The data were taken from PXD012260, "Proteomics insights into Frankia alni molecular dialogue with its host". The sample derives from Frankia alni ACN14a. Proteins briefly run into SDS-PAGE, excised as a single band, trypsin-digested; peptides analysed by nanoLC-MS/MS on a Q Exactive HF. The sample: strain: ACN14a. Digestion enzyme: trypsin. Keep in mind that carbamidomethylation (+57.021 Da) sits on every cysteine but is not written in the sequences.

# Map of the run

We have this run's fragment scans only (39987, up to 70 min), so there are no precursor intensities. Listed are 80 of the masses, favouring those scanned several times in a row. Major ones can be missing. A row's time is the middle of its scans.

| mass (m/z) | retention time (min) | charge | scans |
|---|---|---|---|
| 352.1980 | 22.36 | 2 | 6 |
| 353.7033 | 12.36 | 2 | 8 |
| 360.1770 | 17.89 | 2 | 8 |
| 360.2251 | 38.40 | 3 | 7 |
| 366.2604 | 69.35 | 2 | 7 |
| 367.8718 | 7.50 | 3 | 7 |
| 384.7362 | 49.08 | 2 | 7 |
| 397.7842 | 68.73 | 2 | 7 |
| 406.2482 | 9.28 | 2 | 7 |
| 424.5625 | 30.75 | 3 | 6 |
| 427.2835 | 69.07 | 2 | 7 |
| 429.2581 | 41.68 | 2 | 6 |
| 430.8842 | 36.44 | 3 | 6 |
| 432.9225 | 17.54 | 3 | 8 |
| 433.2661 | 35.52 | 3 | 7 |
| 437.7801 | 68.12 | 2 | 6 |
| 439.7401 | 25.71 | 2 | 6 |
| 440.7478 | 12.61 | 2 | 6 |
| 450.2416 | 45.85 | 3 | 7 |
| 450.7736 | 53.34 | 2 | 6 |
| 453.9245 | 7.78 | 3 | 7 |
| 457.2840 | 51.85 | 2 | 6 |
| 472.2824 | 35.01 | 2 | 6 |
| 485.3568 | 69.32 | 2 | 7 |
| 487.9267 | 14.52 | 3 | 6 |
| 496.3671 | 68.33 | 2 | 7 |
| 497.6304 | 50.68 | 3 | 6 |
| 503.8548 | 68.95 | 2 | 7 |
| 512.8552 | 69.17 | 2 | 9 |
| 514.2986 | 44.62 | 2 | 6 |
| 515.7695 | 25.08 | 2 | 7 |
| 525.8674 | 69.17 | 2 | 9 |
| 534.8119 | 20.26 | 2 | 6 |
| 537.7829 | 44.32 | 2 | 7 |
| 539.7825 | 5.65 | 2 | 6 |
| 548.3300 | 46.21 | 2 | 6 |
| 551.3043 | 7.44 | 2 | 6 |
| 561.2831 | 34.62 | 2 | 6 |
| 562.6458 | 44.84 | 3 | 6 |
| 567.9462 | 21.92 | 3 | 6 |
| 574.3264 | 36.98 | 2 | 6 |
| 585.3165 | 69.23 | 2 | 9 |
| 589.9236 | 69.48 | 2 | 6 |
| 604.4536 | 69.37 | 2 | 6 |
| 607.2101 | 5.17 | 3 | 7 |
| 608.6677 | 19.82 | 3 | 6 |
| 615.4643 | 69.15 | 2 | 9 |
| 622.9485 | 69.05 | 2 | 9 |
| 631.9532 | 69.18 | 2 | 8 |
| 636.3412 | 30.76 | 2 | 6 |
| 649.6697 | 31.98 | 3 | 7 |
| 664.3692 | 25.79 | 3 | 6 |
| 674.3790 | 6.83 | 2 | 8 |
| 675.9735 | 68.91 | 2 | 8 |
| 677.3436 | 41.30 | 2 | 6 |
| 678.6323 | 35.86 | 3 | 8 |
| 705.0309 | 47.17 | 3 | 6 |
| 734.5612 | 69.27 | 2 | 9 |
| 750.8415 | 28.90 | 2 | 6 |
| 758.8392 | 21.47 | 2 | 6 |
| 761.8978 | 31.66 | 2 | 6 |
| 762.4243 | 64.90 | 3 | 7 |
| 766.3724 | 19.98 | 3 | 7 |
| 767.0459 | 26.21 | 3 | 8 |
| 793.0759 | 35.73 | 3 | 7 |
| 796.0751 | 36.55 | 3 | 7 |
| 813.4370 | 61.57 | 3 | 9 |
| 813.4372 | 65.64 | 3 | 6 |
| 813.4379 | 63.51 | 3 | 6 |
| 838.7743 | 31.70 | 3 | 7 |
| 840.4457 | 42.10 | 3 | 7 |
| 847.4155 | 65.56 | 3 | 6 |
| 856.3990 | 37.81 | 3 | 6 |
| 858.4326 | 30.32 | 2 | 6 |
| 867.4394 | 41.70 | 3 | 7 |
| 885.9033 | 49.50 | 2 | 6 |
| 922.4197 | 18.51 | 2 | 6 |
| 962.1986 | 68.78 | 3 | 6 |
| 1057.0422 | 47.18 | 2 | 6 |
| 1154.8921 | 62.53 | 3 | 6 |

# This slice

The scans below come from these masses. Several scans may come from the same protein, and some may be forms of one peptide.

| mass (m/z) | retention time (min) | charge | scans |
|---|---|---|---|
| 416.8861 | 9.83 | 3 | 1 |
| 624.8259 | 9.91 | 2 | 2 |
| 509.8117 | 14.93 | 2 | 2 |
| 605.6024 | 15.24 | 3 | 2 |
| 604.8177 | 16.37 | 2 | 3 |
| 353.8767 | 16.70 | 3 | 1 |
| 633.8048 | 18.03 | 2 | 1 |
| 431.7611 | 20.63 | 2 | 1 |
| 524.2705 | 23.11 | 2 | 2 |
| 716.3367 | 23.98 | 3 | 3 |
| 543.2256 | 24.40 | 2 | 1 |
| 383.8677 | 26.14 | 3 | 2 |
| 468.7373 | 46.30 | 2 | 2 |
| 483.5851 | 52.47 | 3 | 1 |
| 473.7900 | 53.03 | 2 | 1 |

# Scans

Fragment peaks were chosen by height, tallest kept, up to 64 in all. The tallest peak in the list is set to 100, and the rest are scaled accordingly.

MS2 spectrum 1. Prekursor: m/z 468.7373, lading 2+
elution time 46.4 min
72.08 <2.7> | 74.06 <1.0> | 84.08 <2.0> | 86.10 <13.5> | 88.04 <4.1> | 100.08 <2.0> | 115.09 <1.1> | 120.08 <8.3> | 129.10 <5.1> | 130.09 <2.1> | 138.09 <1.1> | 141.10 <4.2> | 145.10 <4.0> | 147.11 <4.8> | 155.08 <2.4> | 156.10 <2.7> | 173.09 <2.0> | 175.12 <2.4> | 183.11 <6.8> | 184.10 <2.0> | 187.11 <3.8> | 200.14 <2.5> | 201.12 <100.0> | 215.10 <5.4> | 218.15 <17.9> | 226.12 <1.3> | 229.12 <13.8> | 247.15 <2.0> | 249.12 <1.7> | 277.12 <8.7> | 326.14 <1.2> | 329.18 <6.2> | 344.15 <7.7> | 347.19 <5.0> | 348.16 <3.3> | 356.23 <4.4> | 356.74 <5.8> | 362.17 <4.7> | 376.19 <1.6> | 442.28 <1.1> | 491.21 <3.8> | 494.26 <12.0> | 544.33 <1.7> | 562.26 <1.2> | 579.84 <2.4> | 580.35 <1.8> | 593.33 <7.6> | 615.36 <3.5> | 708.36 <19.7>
Peak assignments: y1+ +K 147.11, y2+ +A 218.15, y3+ +E 347.19, y4+ +F 494.26, y5+ +V 593.33, y6+ +D 708.36, b2+ +DL 229.12, b3+ +D 344.15, y1-H2O+ 129.10, y1-NH3+ 130.09, y2-H2O+ 200.14, y3-H2O+ 329.18, b3-H2O+ 326.14, a1+ 88.04, a2+ 201.12, internal-DV-CO 187.11, internal-DV 215.10, internal-VF 247.15, internal-FE-CO 249.12, internal-FE 277.12, internal-FEA 348.16, internal-DVF 362.17, internal-VFE 376.19, internal-DVFE 491.21, imm(V) 72.08, imm(K-NH3) 84.08, imm(L/I) 86.10, imm(F) 120.08
Best match: DLDVFEAK
Certainty: near certain, 99%
Source protein: Pup--protein ligase (pafA, Q0RLT2)

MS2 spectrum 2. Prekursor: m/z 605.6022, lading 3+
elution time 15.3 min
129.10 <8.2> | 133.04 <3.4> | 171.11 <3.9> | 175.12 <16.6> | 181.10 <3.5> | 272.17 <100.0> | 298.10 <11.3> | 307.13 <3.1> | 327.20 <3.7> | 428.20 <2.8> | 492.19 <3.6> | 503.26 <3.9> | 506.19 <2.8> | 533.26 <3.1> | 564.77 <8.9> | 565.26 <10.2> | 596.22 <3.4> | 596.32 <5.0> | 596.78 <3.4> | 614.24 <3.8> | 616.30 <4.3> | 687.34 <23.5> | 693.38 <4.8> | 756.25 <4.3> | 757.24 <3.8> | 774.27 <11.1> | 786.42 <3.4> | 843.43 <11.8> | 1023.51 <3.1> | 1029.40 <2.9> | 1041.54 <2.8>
Peak assignments: y1+ +R 175.12, y2+ +P 272.17, y5+ +TQD 616.30, y6+ +A 687.34, y7+ +V 786.42, y8+ +G 843.43, y10+ +PT 1041.54, b2+ +CH 298.10, b5+ +TNT 614.24, b6+ +C 774.27, b9+ +PTG 1029.40, y10-H2O+ 1023.51, b5-H2O+ 596.22, b6-H2O+ 756.25, b6-NH3+ 757.24, b9-H2O++ 506.19, a1+ 133.04, internal-VA 171.11
Best match: CHTNTCPTGVATQDPR
Certainty: near certain, 99%
Source protein: Glutamate synthase(Ferredoxin) (FRAAL2367, Q0RN73)

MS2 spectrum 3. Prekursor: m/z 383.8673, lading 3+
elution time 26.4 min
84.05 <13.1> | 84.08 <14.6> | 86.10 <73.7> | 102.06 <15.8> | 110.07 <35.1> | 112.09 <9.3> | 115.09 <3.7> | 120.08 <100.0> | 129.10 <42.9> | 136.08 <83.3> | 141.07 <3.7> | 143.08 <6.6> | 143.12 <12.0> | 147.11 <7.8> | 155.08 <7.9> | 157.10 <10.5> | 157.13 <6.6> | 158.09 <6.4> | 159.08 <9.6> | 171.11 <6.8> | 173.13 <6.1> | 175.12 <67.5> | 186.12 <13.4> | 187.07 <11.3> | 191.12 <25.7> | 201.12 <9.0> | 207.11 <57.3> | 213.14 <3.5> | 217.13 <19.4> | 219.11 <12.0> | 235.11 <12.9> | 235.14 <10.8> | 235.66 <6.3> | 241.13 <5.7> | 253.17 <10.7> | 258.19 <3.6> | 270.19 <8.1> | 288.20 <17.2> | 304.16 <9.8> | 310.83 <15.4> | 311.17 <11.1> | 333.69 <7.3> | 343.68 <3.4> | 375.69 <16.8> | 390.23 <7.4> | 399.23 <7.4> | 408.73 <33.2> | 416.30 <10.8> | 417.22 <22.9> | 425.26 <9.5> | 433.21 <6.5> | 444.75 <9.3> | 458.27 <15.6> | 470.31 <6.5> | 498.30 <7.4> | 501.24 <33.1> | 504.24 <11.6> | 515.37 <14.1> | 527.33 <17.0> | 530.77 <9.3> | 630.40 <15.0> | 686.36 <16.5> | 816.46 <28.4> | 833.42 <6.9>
Peak assignments: y1+ +R 175.12, y4+ +PND 501.24, y6+ +GK 686.36, y6++ 343.68, y7+ +F 833.42, y7++ 417.22, y8+++ +P 310.83, b2+ +FA 219.11, y1-NH3+ 158.09, a2+ 191.12, imm(K-NH3) 84.08, imm(R-NH3) 112.09, imm(F) 120.08
Best match: FAPFGKPNDR with an M+1 precursor
Certainty: near certain, 98%
Source protein: non-specific serine/threonine protein kinase (FRAAL5081, Q0RFM1)

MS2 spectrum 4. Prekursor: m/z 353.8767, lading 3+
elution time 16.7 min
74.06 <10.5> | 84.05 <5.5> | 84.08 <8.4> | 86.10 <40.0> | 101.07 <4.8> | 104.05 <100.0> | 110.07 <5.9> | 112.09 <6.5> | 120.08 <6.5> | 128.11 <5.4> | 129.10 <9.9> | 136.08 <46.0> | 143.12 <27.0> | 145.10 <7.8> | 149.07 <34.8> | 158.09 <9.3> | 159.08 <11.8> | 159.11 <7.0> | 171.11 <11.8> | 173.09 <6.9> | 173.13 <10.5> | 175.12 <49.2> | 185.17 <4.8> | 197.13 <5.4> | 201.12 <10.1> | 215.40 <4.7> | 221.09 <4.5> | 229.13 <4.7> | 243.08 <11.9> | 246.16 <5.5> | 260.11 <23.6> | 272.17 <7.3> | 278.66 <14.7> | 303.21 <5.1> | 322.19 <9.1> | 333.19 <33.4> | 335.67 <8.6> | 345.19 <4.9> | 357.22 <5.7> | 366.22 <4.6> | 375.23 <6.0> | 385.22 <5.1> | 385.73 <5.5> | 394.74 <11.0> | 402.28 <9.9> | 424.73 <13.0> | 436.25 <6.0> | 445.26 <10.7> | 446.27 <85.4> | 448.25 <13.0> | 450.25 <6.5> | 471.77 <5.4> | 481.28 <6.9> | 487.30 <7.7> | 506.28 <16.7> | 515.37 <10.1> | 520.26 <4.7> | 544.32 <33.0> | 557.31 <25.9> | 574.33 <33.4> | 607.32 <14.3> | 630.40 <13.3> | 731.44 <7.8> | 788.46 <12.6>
Peak assignments: y1+ +R 175.12, y2+ +K 303.21, y3+ +V 402.28, y4+ +I 515.37, y5+ +D 630.40, y6+ +T 731.44, y6++ 366.22, y7+ +G 788.46, y7++ 394.74, y8++ +T 445.26, b2+ +VA 171.11, y1-NH3+ 158.09, y6-H2O++ 357.22, y7-H2O++ 385.73, y8-H2O++ 436.25, y9-H2O++ 471.77, a2+ 143.12, imm(T) 74.06, imm(K-NH3) 84.08, imm(L/I) 86.10, imm(R-NH3) 112.09
Best match: VATGTDIVKR
Certainty: near certain, 99%
Source protein: Glutamate synthase(Ferredoxin) (FRAAL2367, Q0RN73)

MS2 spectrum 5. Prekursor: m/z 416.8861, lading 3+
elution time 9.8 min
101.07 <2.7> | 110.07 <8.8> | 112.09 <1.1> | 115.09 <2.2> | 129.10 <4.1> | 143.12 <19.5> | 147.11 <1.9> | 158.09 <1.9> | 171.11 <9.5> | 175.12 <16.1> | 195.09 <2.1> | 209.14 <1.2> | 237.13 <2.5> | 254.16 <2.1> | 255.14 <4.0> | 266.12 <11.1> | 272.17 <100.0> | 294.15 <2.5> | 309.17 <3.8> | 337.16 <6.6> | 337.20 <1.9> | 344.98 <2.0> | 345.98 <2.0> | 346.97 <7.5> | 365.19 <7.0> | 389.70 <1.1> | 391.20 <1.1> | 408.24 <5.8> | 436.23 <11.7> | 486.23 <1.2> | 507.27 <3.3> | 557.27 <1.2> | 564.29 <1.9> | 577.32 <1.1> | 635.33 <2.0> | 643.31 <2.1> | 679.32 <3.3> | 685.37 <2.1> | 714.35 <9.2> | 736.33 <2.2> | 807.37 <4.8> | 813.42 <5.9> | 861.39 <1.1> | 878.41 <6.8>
Peak assignments: y1+ +R 175.12, y2+ +P 272.17, y5+ +QQD 643.31, y6+ +A 714.35, y7+ +V 813.42, b2+ +VA 171.11, b5+ +AGH 436.23, y1-NH3+ 158.09, y2-H2O+ 254.16, y2-NH3+ 255.14, a2+ 143.12, a5+ 408.24, internal-GH 195.09, internal-HV-CO 209.14, internal-HV 237.13, internal-AGH 266.12, internal-GHV 294.15, internal-AAGH 337.16, internal-AGHV 365.19, imm(Q) 101.07, imm(H) 110.07, imm(R-NH3) 112.09
Best match: VAAGHVAQQDPR
Certainty: near certain, 99%
Source protein: non-specific serine/threonine protein kinase (FRAAL5081, Q0RFM1)

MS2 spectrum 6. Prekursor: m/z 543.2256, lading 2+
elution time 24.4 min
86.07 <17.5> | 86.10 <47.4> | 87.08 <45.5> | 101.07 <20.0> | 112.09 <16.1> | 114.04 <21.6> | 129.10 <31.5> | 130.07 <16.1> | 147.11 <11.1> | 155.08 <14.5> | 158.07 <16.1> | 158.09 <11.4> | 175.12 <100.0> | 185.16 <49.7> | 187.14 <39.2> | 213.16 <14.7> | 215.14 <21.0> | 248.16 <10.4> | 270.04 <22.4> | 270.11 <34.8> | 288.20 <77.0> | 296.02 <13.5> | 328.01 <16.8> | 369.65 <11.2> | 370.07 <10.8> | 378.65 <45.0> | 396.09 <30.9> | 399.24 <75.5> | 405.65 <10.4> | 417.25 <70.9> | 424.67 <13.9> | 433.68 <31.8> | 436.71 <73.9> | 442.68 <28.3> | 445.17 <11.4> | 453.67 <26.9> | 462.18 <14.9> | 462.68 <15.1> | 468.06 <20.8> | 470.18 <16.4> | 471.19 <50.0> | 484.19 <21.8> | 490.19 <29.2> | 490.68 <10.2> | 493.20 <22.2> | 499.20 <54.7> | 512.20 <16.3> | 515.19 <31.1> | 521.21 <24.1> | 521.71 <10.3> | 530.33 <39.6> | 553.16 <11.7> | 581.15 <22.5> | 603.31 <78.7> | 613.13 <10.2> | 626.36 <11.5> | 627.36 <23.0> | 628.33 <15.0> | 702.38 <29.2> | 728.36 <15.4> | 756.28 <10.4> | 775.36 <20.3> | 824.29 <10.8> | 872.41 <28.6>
Peak assignments: none made
Best match: no peptide assigned

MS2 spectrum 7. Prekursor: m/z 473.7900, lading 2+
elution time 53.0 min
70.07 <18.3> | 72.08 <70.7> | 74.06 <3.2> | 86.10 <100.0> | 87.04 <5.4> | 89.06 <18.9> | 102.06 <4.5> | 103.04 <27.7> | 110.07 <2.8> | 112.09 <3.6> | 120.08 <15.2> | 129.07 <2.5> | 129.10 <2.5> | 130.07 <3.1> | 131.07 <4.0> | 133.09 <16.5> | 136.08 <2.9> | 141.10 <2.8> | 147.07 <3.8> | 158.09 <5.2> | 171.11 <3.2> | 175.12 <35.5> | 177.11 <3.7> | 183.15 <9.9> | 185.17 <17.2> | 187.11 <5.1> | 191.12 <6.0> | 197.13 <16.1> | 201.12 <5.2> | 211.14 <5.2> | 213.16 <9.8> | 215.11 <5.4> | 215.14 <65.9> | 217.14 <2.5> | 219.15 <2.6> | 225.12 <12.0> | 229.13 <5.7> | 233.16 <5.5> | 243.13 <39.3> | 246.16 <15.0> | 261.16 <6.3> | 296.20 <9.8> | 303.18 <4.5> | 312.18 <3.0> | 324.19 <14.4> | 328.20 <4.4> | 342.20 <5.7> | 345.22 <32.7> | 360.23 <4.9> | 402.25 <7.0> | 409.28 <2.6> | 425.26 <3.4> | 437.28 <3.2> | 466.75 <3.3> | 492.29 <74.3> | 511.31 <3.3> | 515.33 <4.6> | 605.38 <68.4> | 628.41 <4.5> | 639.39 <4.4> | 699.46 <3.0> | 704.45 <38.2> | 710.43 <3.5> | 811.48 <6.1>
Peak assignments: y1+ +R 175.12, y2+ +A 246.16, y3+ +V 345.22, y4+ +F 492.29, y5+ +L 605.38, y6+ +V 704.45, b2+ +EL 243.13, b3+ +V 342.20, y1-NH3+ 158.09, y2-NH3+ 229.13, y3-NH3+ 328.20, b2-H2O+ 225.12, b3-H2O+ 324.19, b4-H2O+ 437.28, a1+ 102.06, a2+ 215.14, internal-VA 171.11, internal-LV-CO 185.17, internal-LV 213.16, internal-LF-CO 233.16, internal-LF 261.16, internal-VLF 360.23, imm(V) 72.08, imm(L/I) 86.10, imm(R-NH3) 112.09, imm(F) 120.08
Best match: ELVLFVAR
Certainty: near certain, 99%
Source protein: Glutamate synthase(Ferredoxin) (FRAAL2367, Q0RN73)

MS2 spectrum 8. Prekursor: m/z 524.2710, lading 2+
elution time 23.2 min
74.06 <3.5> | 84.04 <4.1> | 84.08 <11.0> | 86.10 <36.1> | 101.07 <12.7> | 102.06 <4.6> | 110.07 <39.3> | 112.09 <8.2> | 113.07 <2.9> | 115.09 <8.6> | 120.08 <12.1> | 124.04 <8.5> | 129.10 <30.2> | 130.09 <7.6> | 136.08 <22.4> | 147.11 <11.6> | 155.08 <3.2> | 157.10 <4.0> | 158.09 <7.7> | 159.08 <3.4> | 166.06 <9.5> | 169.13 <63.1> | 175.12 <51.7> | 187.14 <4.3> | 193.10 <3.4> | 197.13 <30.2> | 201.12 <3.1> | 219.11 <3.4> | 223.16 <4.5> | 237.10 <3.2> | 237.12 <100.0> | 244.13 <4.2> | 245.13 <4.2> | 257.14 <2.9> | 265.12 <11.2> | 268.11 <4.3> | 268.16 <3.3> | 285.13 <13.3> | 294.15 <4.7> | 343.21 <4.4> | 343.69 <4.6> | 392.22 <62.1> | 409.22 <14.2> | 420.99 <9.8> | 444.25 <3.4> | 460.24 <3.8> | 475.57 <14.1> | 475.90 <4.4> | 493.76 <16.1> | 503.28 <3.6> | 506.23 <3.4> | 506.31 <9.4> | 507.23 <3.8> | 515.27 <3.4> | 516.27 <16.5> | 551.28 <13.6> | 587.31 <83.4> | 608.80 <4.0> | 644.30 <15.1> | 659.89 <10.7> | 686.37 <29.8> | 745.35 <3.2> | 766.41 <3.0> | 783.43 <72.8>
Peak assignments: y1+ +R 175.12, y4+ +GHF 516.27, y5+ +A 587.31, y5++ 294.15, y6+ +V 686.37, y6++ 343.69, y7+ +P 783.43, y7++ 392.22, b2+ +TY 265.12, y1-NH3+ 158.09, y7-NH3+ 766.41, a1+ 74.06, a2+ 237.12, internal-PV-CO 169.13, internal-PV 197.13, internal-HF-CO 257.14, internal-PVA 268.16, internal-HF 285.13, imm(H) 110.07, imm(R-NH3) 112.09, imm(F) 120.08, imm(Y) 136.08
Best match: TYPVAGHFR
Certainty: near certain, 99%
Source protein: Glutamate synthase(Ferredoxin) (FRAAL2367, Q0RN73)

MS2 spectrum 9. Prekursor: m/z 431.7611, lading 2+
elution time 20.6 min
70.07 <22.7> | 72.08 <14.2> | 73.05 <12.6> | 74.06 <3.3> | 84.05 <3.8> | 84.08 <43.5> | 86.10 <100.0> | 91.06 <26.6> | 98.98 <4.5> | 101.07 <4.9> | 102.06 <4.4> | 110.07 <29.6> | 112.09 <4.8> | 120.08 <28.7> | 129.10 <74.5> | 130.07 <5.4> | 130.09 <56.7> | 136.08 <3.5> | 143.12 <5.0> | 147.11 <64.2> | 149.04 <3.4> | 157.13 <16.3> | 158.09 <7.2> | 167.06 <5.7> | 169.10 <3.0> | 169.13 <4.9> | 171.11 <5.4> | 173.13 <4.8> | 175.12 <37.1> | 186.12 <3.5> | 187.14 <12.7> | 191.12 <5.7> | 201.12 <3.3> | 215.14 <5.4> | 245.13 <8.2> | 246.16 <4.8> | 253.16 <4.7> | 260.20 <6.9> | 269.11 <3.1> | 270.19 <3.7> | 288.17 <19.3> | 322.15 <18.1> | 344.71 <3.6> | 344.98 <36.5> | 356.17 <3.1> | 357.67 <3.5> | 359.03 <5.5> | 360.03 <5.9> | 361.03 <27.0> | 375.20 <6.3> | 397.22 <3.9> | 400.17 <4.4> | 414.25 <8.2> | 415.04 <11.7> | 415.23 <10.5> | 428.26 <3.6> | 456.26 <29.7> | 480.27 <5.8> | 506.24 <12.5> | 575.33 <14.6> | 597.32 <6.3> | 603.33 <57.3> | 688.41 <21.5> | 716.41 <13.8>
Peak assignments: y1+ +K 147.11, y2+ +I 260.20, b2+ +LR 270.19, b4+ +GE 456.26, b5+ +F 603.33, b6+ +I 716.41, y1-H2O+ 129.10, y1-NH3+ 130.09, b2-NH3+ 253.16, a4+ 428.26, a5+ 575.33, a6+ 688.41, imm(E-H2O) 84.05, imm(K-NH3) 84.08, imm(L/I) 86.10, imm(E) 102.06, imm(R-NH3) 112.09, imm(F) 120.08
Best match: LRGEFIK
Certainty: very likely, 95%
Source protein: Pup--protein ligase (pafA, Q0RLT2)

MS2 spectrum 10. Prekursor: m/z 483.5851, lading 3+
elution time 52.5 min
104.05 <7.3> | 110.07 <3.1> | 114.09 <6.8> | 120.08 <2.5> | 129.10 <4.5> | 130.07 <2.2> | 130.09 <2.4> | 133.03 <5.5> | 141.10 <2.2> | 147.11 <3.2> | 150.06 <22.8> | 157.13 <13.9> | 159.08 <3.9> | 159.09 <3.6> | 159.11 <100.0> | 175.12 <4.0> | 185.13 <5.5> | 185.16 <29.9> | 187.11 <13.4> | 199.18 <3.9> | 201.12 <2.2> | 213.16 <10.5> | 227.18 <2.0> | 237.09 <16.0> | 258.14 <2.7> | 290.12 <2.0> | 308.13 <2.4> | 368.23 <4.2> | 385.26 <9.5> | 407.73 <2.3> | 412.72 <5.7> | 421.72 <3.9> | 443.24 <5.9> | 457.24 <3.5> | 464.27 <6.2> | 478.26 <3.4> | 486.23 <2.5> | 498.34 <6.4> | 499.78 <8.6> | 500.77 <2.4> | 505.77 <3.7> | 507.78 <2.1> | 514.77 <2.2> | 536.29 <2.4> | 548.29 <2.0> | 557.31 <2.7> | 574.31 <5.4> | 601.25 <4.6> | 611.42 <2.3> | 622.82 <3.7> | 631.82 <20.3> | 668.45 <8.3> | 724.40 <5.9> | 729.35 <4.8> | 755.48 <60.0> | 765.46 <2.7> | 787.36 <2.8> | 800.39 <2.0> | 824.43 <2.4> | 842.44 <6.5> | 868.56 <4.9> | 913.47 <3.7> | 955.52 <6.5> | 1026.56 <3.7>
Peak assignments: y1+ +M 150.06, y2+ +S 237.09, y3+ +A 308.13, y10++ 574.31, y11++ +D 631.82, b2+ +SV 187.11, b7+ 787.36, b9++ +KL 514.77, y3-H2O+ 290.12, y11-H2O++ 622.82, b9-H2O++ 505.77, a2+ 159.11, internal-IA-CO 157.13, internal-AS 159.08, internal-IA 185.13, internal-LI-CO 199.18, internal-LI 227.18, internal-VDDR 486.23, imm(M) 104.05
Best match: SVDDRVDKLIASM
Certainty: near certain, 99%
Source protein: Pup--protein ligase (pafA, Q0RLT2)
Likely also present: VLSGLIPLR/2 at m/z 484.32, with y1+ 175.12, b2+ 213.16, y3+ 385.26, y4+ 498.34, y5+ 611.42, y6+ 668.45, y7+ 755.48, y8+ 868.56

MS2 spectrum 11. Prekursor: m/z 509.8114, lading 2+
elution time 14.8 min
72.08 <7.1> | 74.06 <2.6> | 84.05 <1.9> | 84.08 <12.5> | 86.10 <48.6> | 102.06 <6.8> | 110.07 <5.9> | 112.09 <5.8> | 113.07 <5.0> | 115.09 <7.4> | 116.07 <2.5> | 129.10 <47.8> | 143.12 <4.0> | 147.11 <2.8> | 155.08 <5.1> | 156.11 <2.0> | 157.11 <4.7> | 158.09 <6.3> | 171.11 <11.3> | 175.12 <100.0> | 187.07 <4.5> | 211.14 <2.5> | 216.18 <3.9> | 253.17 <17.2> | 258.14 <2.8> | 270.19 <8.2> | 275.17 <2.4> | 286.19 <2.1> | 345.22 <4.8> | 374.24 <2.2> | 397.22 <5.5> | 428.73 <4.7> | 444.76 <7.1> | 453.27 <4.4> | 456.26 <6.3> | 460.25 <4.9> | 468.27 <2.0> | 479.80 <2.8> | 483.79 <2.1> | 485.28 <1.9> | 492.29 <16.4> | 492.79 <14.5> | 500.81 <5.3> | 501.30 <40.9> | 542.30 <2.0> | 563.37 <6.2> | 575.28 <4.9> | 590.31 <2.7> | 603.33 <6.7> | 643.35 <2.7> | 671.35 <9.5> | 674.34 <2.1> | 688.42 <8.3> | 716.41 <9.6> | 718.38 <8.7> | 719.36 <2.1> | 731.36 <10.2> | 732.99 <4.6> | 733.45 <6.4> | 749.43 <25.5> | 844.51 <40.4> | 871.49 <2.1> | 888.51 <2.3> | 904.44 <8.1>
Relative to scan 9, this peptide measures about 156.10 Da heavier. Recurring here: scan 9's b2+, b4+, b5+ and b6+.
Peak assignments: y1+ +R 175.12, y4+ +FIK 563.37, y6+ +GE 749.43, y7++ +R 453.27, b2+ +LR 270.19, b4+ +GE 456.26, b5+ +F 603.33, b6+ +I 716.41, b7+ +K 844.51, y1-H2O+ 157.11, y1-NH3+ 158.09, y2-NH3+ 286.19, y7-NH3+ 888.51, y7-NH3++ 444.76, b2-NH3+ 253.17, a6+ 688.42, p-H2O++ 500.81, p-NH3++ 501.30, internal-GE 187.07, imm(E-H2O) 84.05, imm(K-NH3) 84.08, imm(L/I) 86.10, imm(E) 102.06, imm(R-NH3) 112.09
Best match: LRGEFIKR
Certainty: near certain, 99%
Source protein: Pup--protein ligase (pafA, Q0RLT2)

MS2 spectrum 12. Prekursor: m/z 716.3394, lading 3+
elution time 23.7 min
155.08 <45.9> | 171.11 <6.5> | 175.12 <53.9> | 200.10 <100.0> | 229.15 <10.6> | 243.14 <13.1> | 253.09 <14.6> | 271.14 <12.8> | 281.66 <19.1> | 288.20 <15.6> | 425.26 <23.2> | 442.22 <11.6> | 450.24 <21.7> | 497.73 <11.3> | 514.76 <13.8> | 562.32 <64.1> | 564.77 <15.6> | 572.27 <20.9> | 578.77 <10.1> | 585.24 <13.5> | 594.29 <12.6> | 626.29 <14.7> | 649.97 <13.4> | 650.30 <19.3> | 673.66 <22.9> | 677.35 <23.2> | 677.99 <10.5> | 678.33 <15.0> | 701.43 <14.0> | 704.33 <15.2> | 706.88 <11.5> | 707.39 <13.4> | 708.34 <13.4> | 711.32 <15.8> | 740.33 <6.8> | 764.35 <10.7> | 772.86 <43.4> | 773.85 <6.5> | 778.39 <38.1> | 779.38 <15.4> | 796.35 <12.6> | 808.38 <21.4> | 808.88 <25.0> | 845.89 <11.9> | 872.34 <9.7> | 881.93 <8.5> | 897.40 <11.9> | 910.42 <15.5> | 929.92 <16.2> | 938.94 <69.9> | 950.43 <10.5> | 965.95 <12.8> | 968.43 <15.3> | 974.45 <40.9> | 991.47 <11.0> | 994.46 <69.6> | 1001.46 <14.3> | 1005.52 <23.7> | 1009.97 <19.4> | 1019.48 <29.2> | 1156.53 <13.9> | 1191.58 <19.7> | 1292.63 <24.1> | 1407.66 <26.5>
Peak assignments: y1+ +R 175.12, y2+ +L 288.20, y3+ +H 425.26, y4+ +H 562.32, y4++ 281.66, y5+ +D 677.35, y6+ +T 778.39, y9+ +GGL 1005.52, y11+ +GE 1191.58, y12+ +T 1292.63, y13+ +D 1407.66, y13++ 704.33, y14++ +H 772.86, y15++ +A 808.38, y16++ +F 881.93, y17++ +G 910.42, y18++ +G 938.94, y19++ +A 974.45, y19+++ 649.97, y20++ +A 1009.97, b3+ +GAA 200.10, b4+ +A 271.14, b9+ 740.33, y14-NH3++ 764.35, y18-H2O++ 929.92, y19-NH3++ 965.95, y20-NH3++ 1001.46, a4+ 243.14, internal-GL 171.11, internal-HD 253.09, y19+++ isotope 650.30, y15++ isotope 808.88
Best match: GAAAGGFAHDTGEGGLTDHHLR
Certainty: near certain, 99%
Source protein: Glutamate synthase(Ferredoxin) (FRAAL2367, Q0RN73)

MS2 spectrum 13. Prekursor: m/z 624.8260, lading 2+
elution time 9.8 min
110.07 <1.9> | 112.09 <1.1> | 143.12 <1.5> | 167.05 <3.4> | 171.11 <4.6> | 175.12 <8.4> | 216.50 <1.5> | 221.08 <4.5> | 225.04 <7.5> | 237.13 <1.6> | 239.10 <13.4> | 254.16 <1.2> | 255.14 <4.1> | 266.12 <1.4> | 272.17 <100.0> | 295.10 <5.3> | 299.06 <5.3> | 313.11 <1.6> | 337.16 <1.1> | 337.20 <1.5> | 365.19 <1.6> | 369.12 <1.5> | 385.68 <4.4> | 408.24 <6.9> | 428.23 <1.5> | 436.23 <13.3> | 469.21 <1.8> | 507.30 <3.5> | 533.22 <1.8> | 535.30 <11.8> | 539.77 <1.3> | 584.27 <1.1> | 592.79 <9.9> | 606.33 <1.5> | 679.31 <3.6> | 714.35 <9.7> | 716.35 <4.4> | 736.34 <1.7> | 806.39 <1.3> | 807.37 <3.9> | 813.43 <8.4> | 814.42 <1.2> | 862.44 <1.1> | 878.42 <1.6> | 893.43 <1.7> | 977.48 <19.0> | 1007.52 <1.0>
The same neutral mass as scan 5, in a different charge state and at about the same time. The peaks in common include that scan's b2+, b5+, y1+, y2+, y6+ and y7+.
Peak assignments: y1+ +R 175.12, y2+ +P 272.17, y6+ 714.35, y7+ +V 813.43, y10++ +AGH 539.77, b2+ +VA 171.11, b5+ +AGH 436.23, b6+ +V 535.30, b7+ +A 606.33, b9+ +QQ 862.44, b10+ +D 977.48, y2-H2O+ 254.16, y2-NH3+ 255.14, a2+ 143.12, a5+ 408.24, a6+ 507.30, internal-HV 237.13, internal-AGH 266.12, internal-AAGH 337.16, internal-AGHV 365.19, imm(H) 110.07, imm(R-NH3) 112.09
Best match: VAAGHVAQQDPR
Certainty: near certain, 99%
Source protein: non-specific serine/threonine protein kinase (FRAAL5081, Q0RFM1)

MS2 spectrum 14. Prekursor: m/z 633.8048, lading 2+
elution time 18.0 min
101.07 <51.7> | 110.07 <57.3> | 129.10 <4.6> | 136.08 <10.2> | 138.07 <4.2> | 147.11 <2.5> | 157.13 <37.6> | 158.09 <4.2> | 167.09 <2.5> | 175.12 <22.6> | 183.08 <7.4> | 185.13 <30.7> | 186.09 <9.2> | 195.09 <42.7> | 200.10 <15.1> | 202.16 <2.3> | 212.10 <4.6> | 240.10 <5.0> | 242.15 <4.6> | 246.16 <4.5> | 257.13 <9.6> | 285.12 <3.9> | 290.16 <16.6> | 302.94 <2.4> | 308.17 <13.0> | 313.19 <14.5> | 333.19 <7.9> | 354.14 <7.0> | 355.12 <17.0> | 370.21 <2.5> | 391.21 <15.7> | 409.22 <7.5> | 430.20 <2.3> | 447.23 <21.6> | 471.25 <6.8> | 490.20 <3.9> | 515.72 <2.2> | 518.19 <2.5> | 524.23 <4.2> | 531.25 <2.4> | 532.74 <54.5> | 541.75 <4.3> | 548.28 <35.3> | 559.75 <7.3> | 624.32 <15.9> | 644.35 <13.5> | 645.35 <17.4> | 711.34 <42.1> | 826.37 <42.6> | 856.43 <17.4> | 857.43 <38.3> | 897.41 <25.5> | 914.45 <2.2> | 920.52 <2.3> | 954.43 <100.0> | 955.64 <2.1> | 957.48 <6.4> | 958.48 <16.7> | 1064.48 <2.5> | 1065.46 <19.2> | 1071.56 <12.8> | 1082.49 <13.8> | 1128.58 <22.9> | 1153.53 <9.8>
Peak assignments: y1+ +R 175.12, y2+ +A 246.16, y3+ +S 333.19, y4+ +N 447.23, y5+ +T 548.28, y6+ +Y 711.34, y7+ +D 826.37, y8+ +A 897.41, y9+ +G 954.43, y10+ +Q 1082.49, y10++ 541.75, y11+ +A 1153.53, b2+ +LA 185.13, b3+ +Q 313.19, b4+ +G 370.21, y1-NH3+ 158.09, y4-NH3+ 430.20, y5-NH3+ 531.25, y10-H2O+ 1064.48, y10-NH3+ 1065.46, y10-H2O++ 532.74, a2+ 157.13, internal-QG 186.09, internal-AQ 200.10, internal-AQG 257.13, imm(Q) 101.07, imm(Y) 136.08
Best match: LAQGADYTNSAR
Certainty: near certain, 99%
Source protein: Glutamate synthase(Ferredoxin) (FRAAL2367, Q0RN73)
Likely also present: HGLTPDGQVGQR/2 at m/z 632.82, with b2+ 195.09, b3+ 308.17, b4+ 409.22, y6+ 644.35, y8+ 856.43, y9+ 957.48

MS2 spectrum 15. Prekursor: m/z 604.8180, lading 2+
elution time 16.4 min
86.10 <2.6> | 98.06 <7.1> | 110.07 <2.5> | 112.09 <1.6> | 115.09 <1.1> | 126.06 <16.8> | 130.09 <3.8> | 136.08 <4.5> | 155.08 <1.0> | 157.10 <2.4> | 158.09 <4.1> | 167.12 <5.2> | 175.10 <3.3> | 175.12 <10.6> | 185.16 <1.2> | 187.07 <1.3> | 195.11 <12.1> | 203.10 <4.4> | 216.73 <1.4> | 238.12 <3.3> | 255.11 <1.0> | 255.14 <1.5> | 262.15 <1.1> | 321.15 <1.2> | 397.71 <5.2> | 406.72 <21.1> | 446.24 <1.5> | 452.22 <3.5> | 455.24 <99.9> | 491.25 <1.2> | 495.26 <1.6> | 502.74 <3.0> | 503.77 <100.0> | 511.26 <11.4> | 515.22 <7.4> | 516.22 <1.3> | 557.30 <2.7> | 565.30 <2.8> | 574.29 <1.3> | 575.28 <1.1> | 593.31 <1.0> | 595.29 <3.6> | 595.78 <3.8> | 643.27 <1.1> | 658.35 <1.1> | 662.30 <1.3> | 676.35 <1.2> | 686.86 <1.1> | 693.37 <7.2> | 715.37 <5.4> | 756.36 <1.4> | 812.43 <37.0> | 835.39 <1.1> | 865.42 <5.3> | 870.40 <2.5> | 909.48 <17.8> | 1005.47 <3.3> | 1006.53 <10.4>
Peak assignments: y1+ +R 175.12, y2+ +S 262.15, y5+ +TPP 557.30, y6+ +T 658.35, y7+ +G 715.37, y8+ +P 812.43, y8++ 406.72, y9+ +P 909.48, y9++ 455.24, y10+ +P 1006.53, y10++ 503.77, b2+ +TT 203.10, y1-NH3+ 158.09, y8-H2O++ 397.71, y9-H2O++ 446.24, a2+ 175.10, internal-PG 155.08, internal-PP-CO 167.12, internal-PP 195.11, imm(R-NH3) 112.09
Best match: TTPPPGTTPPSR
Certainty: near certain, 99%
Source protein: Uncharacterized protein (FRAAL1251, Q0RRA8)
Likely also present: ADRGDQLGGYR/2 at m/z 604.29, with b2+ 187.07, y4+ 452.22, b5+ 515.22, y6+ 693.37, b7+ 756.36, y8+ 865.42, b9+ 870.40

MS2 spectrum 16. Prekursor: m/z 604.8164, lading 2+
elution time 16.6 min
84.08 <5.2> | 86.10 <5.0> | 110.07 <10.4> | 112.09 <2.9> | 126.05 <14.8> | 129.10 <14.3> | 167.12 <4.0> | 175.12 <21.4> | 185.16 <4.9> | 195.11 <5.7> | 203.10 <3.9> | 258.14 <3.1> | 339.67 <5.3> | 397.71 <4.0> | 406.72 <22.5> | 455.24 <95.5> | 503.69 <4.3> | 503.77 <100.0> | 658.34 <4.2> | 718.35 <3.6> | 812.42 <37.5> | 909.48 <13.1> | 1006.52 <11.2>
The same precursor as scan 15 and at about the same time. Shared peaks include that scan's b2+, y1+, y8+, y8++, y9+, y9++, y10+ and y10++.
Peak assignments: y1+ +R 175.12, y8+ 812.42, y8++ 406.72, y9+ +P 909.48, y9++ 455.24, y10+ +P 1006.52, y10++ 503.77, b2+ +TT 203.10, y8-H2O++ 397.71, internal-PP-CO 167.12, internal-PP 195.11, imm(R-NH3) 112.09
Best match: TTPPPGTTPPSR
Certainty: very likely, 90%
Source protein: Uncharacterized protein (FRAAL1251, Q0RRA8)

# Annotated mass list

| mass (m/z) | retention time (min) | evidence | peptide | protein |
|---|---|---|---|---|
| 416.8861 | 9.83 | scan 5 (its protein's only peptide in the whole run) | VAAGHVAQQDPR | non-specific serine/threonine protein kinase (Q0RFM1) (rests on one peptide) |
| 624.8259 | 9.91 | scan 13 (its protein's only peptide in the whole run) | VAAGHVAQQDPR | non-specific serine/threonine protein kinase (Q0RFM1) (rests on one peptide) |
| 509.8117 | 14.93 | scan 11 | LRGEFIKR | pafA |
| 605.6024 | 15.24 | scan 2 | CHTNTCPTGVATQDPR | Glutamate synthase(Ferredoxin) (Q0RN73) |
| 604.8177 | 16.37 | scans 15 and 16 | TTPPPGTTPPSR | Uncharacterized protein (Q0RRA8) |
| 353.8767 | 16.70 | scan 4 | VATGTDIVKR | Glutamate synthase(Ferredoxin) (Q0RN73) |
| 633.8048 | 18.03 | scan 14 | LAQGADYTNSAR | Glutamate synthase(Ferredoxin) (Q0RN73) |
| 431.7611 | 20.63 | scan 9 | LRGEFIK | pafA |
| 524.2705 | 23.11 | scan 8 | TYPVAGHFR | Glutamate synthase(Ferredoxin) (Q0RN73) |
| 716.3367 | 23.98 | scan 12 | GAAAGGFAHDTGEGGLTDHHLR | Glutamate synthase(Ferredoxin) (Q0RN73) |
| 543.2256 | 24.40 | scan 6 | no label | - |
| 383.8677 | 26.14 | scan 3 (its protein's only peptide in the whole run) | FAPFGKPNDR with an M+1 precursor | non-specific serine/threonine protein kinase (Q0RFM1) (rests on one peptide) |
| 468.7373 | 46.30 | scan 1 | DLDVFEAK | pafA |
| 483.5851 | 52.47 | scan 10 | SVDDRVDKLIASM | pafA |
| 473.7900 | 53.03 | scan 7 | ELVLFVAR | Glutamate synthase(Ferredoxin) (Q0RN73) |

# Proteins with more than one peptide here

- Scans 1, 9, 10 and 11: 4 peptides of Pup--protein ligase (pafA, Q0RLT2). These scans cover residues 382-389, 400-407 and 440-452 of its 452 residues.
- Scans 2, 4, 7, 8, 12 and 14: 6 peptides of Glutamate synthase(Ferredoxin) (FRAAL2367, Q0RN73). These scans cover residues 56-64, 178-199, 290-297, 388-409 and 423-438 of its 531 residues.
- Scans 3, 5 and 13: 2 peptides of non-specific serine/threonine protein kinase (FRAAL5081, Q0RFM1). These scans cover residues 502-513 and 718-727 of its 755 residues.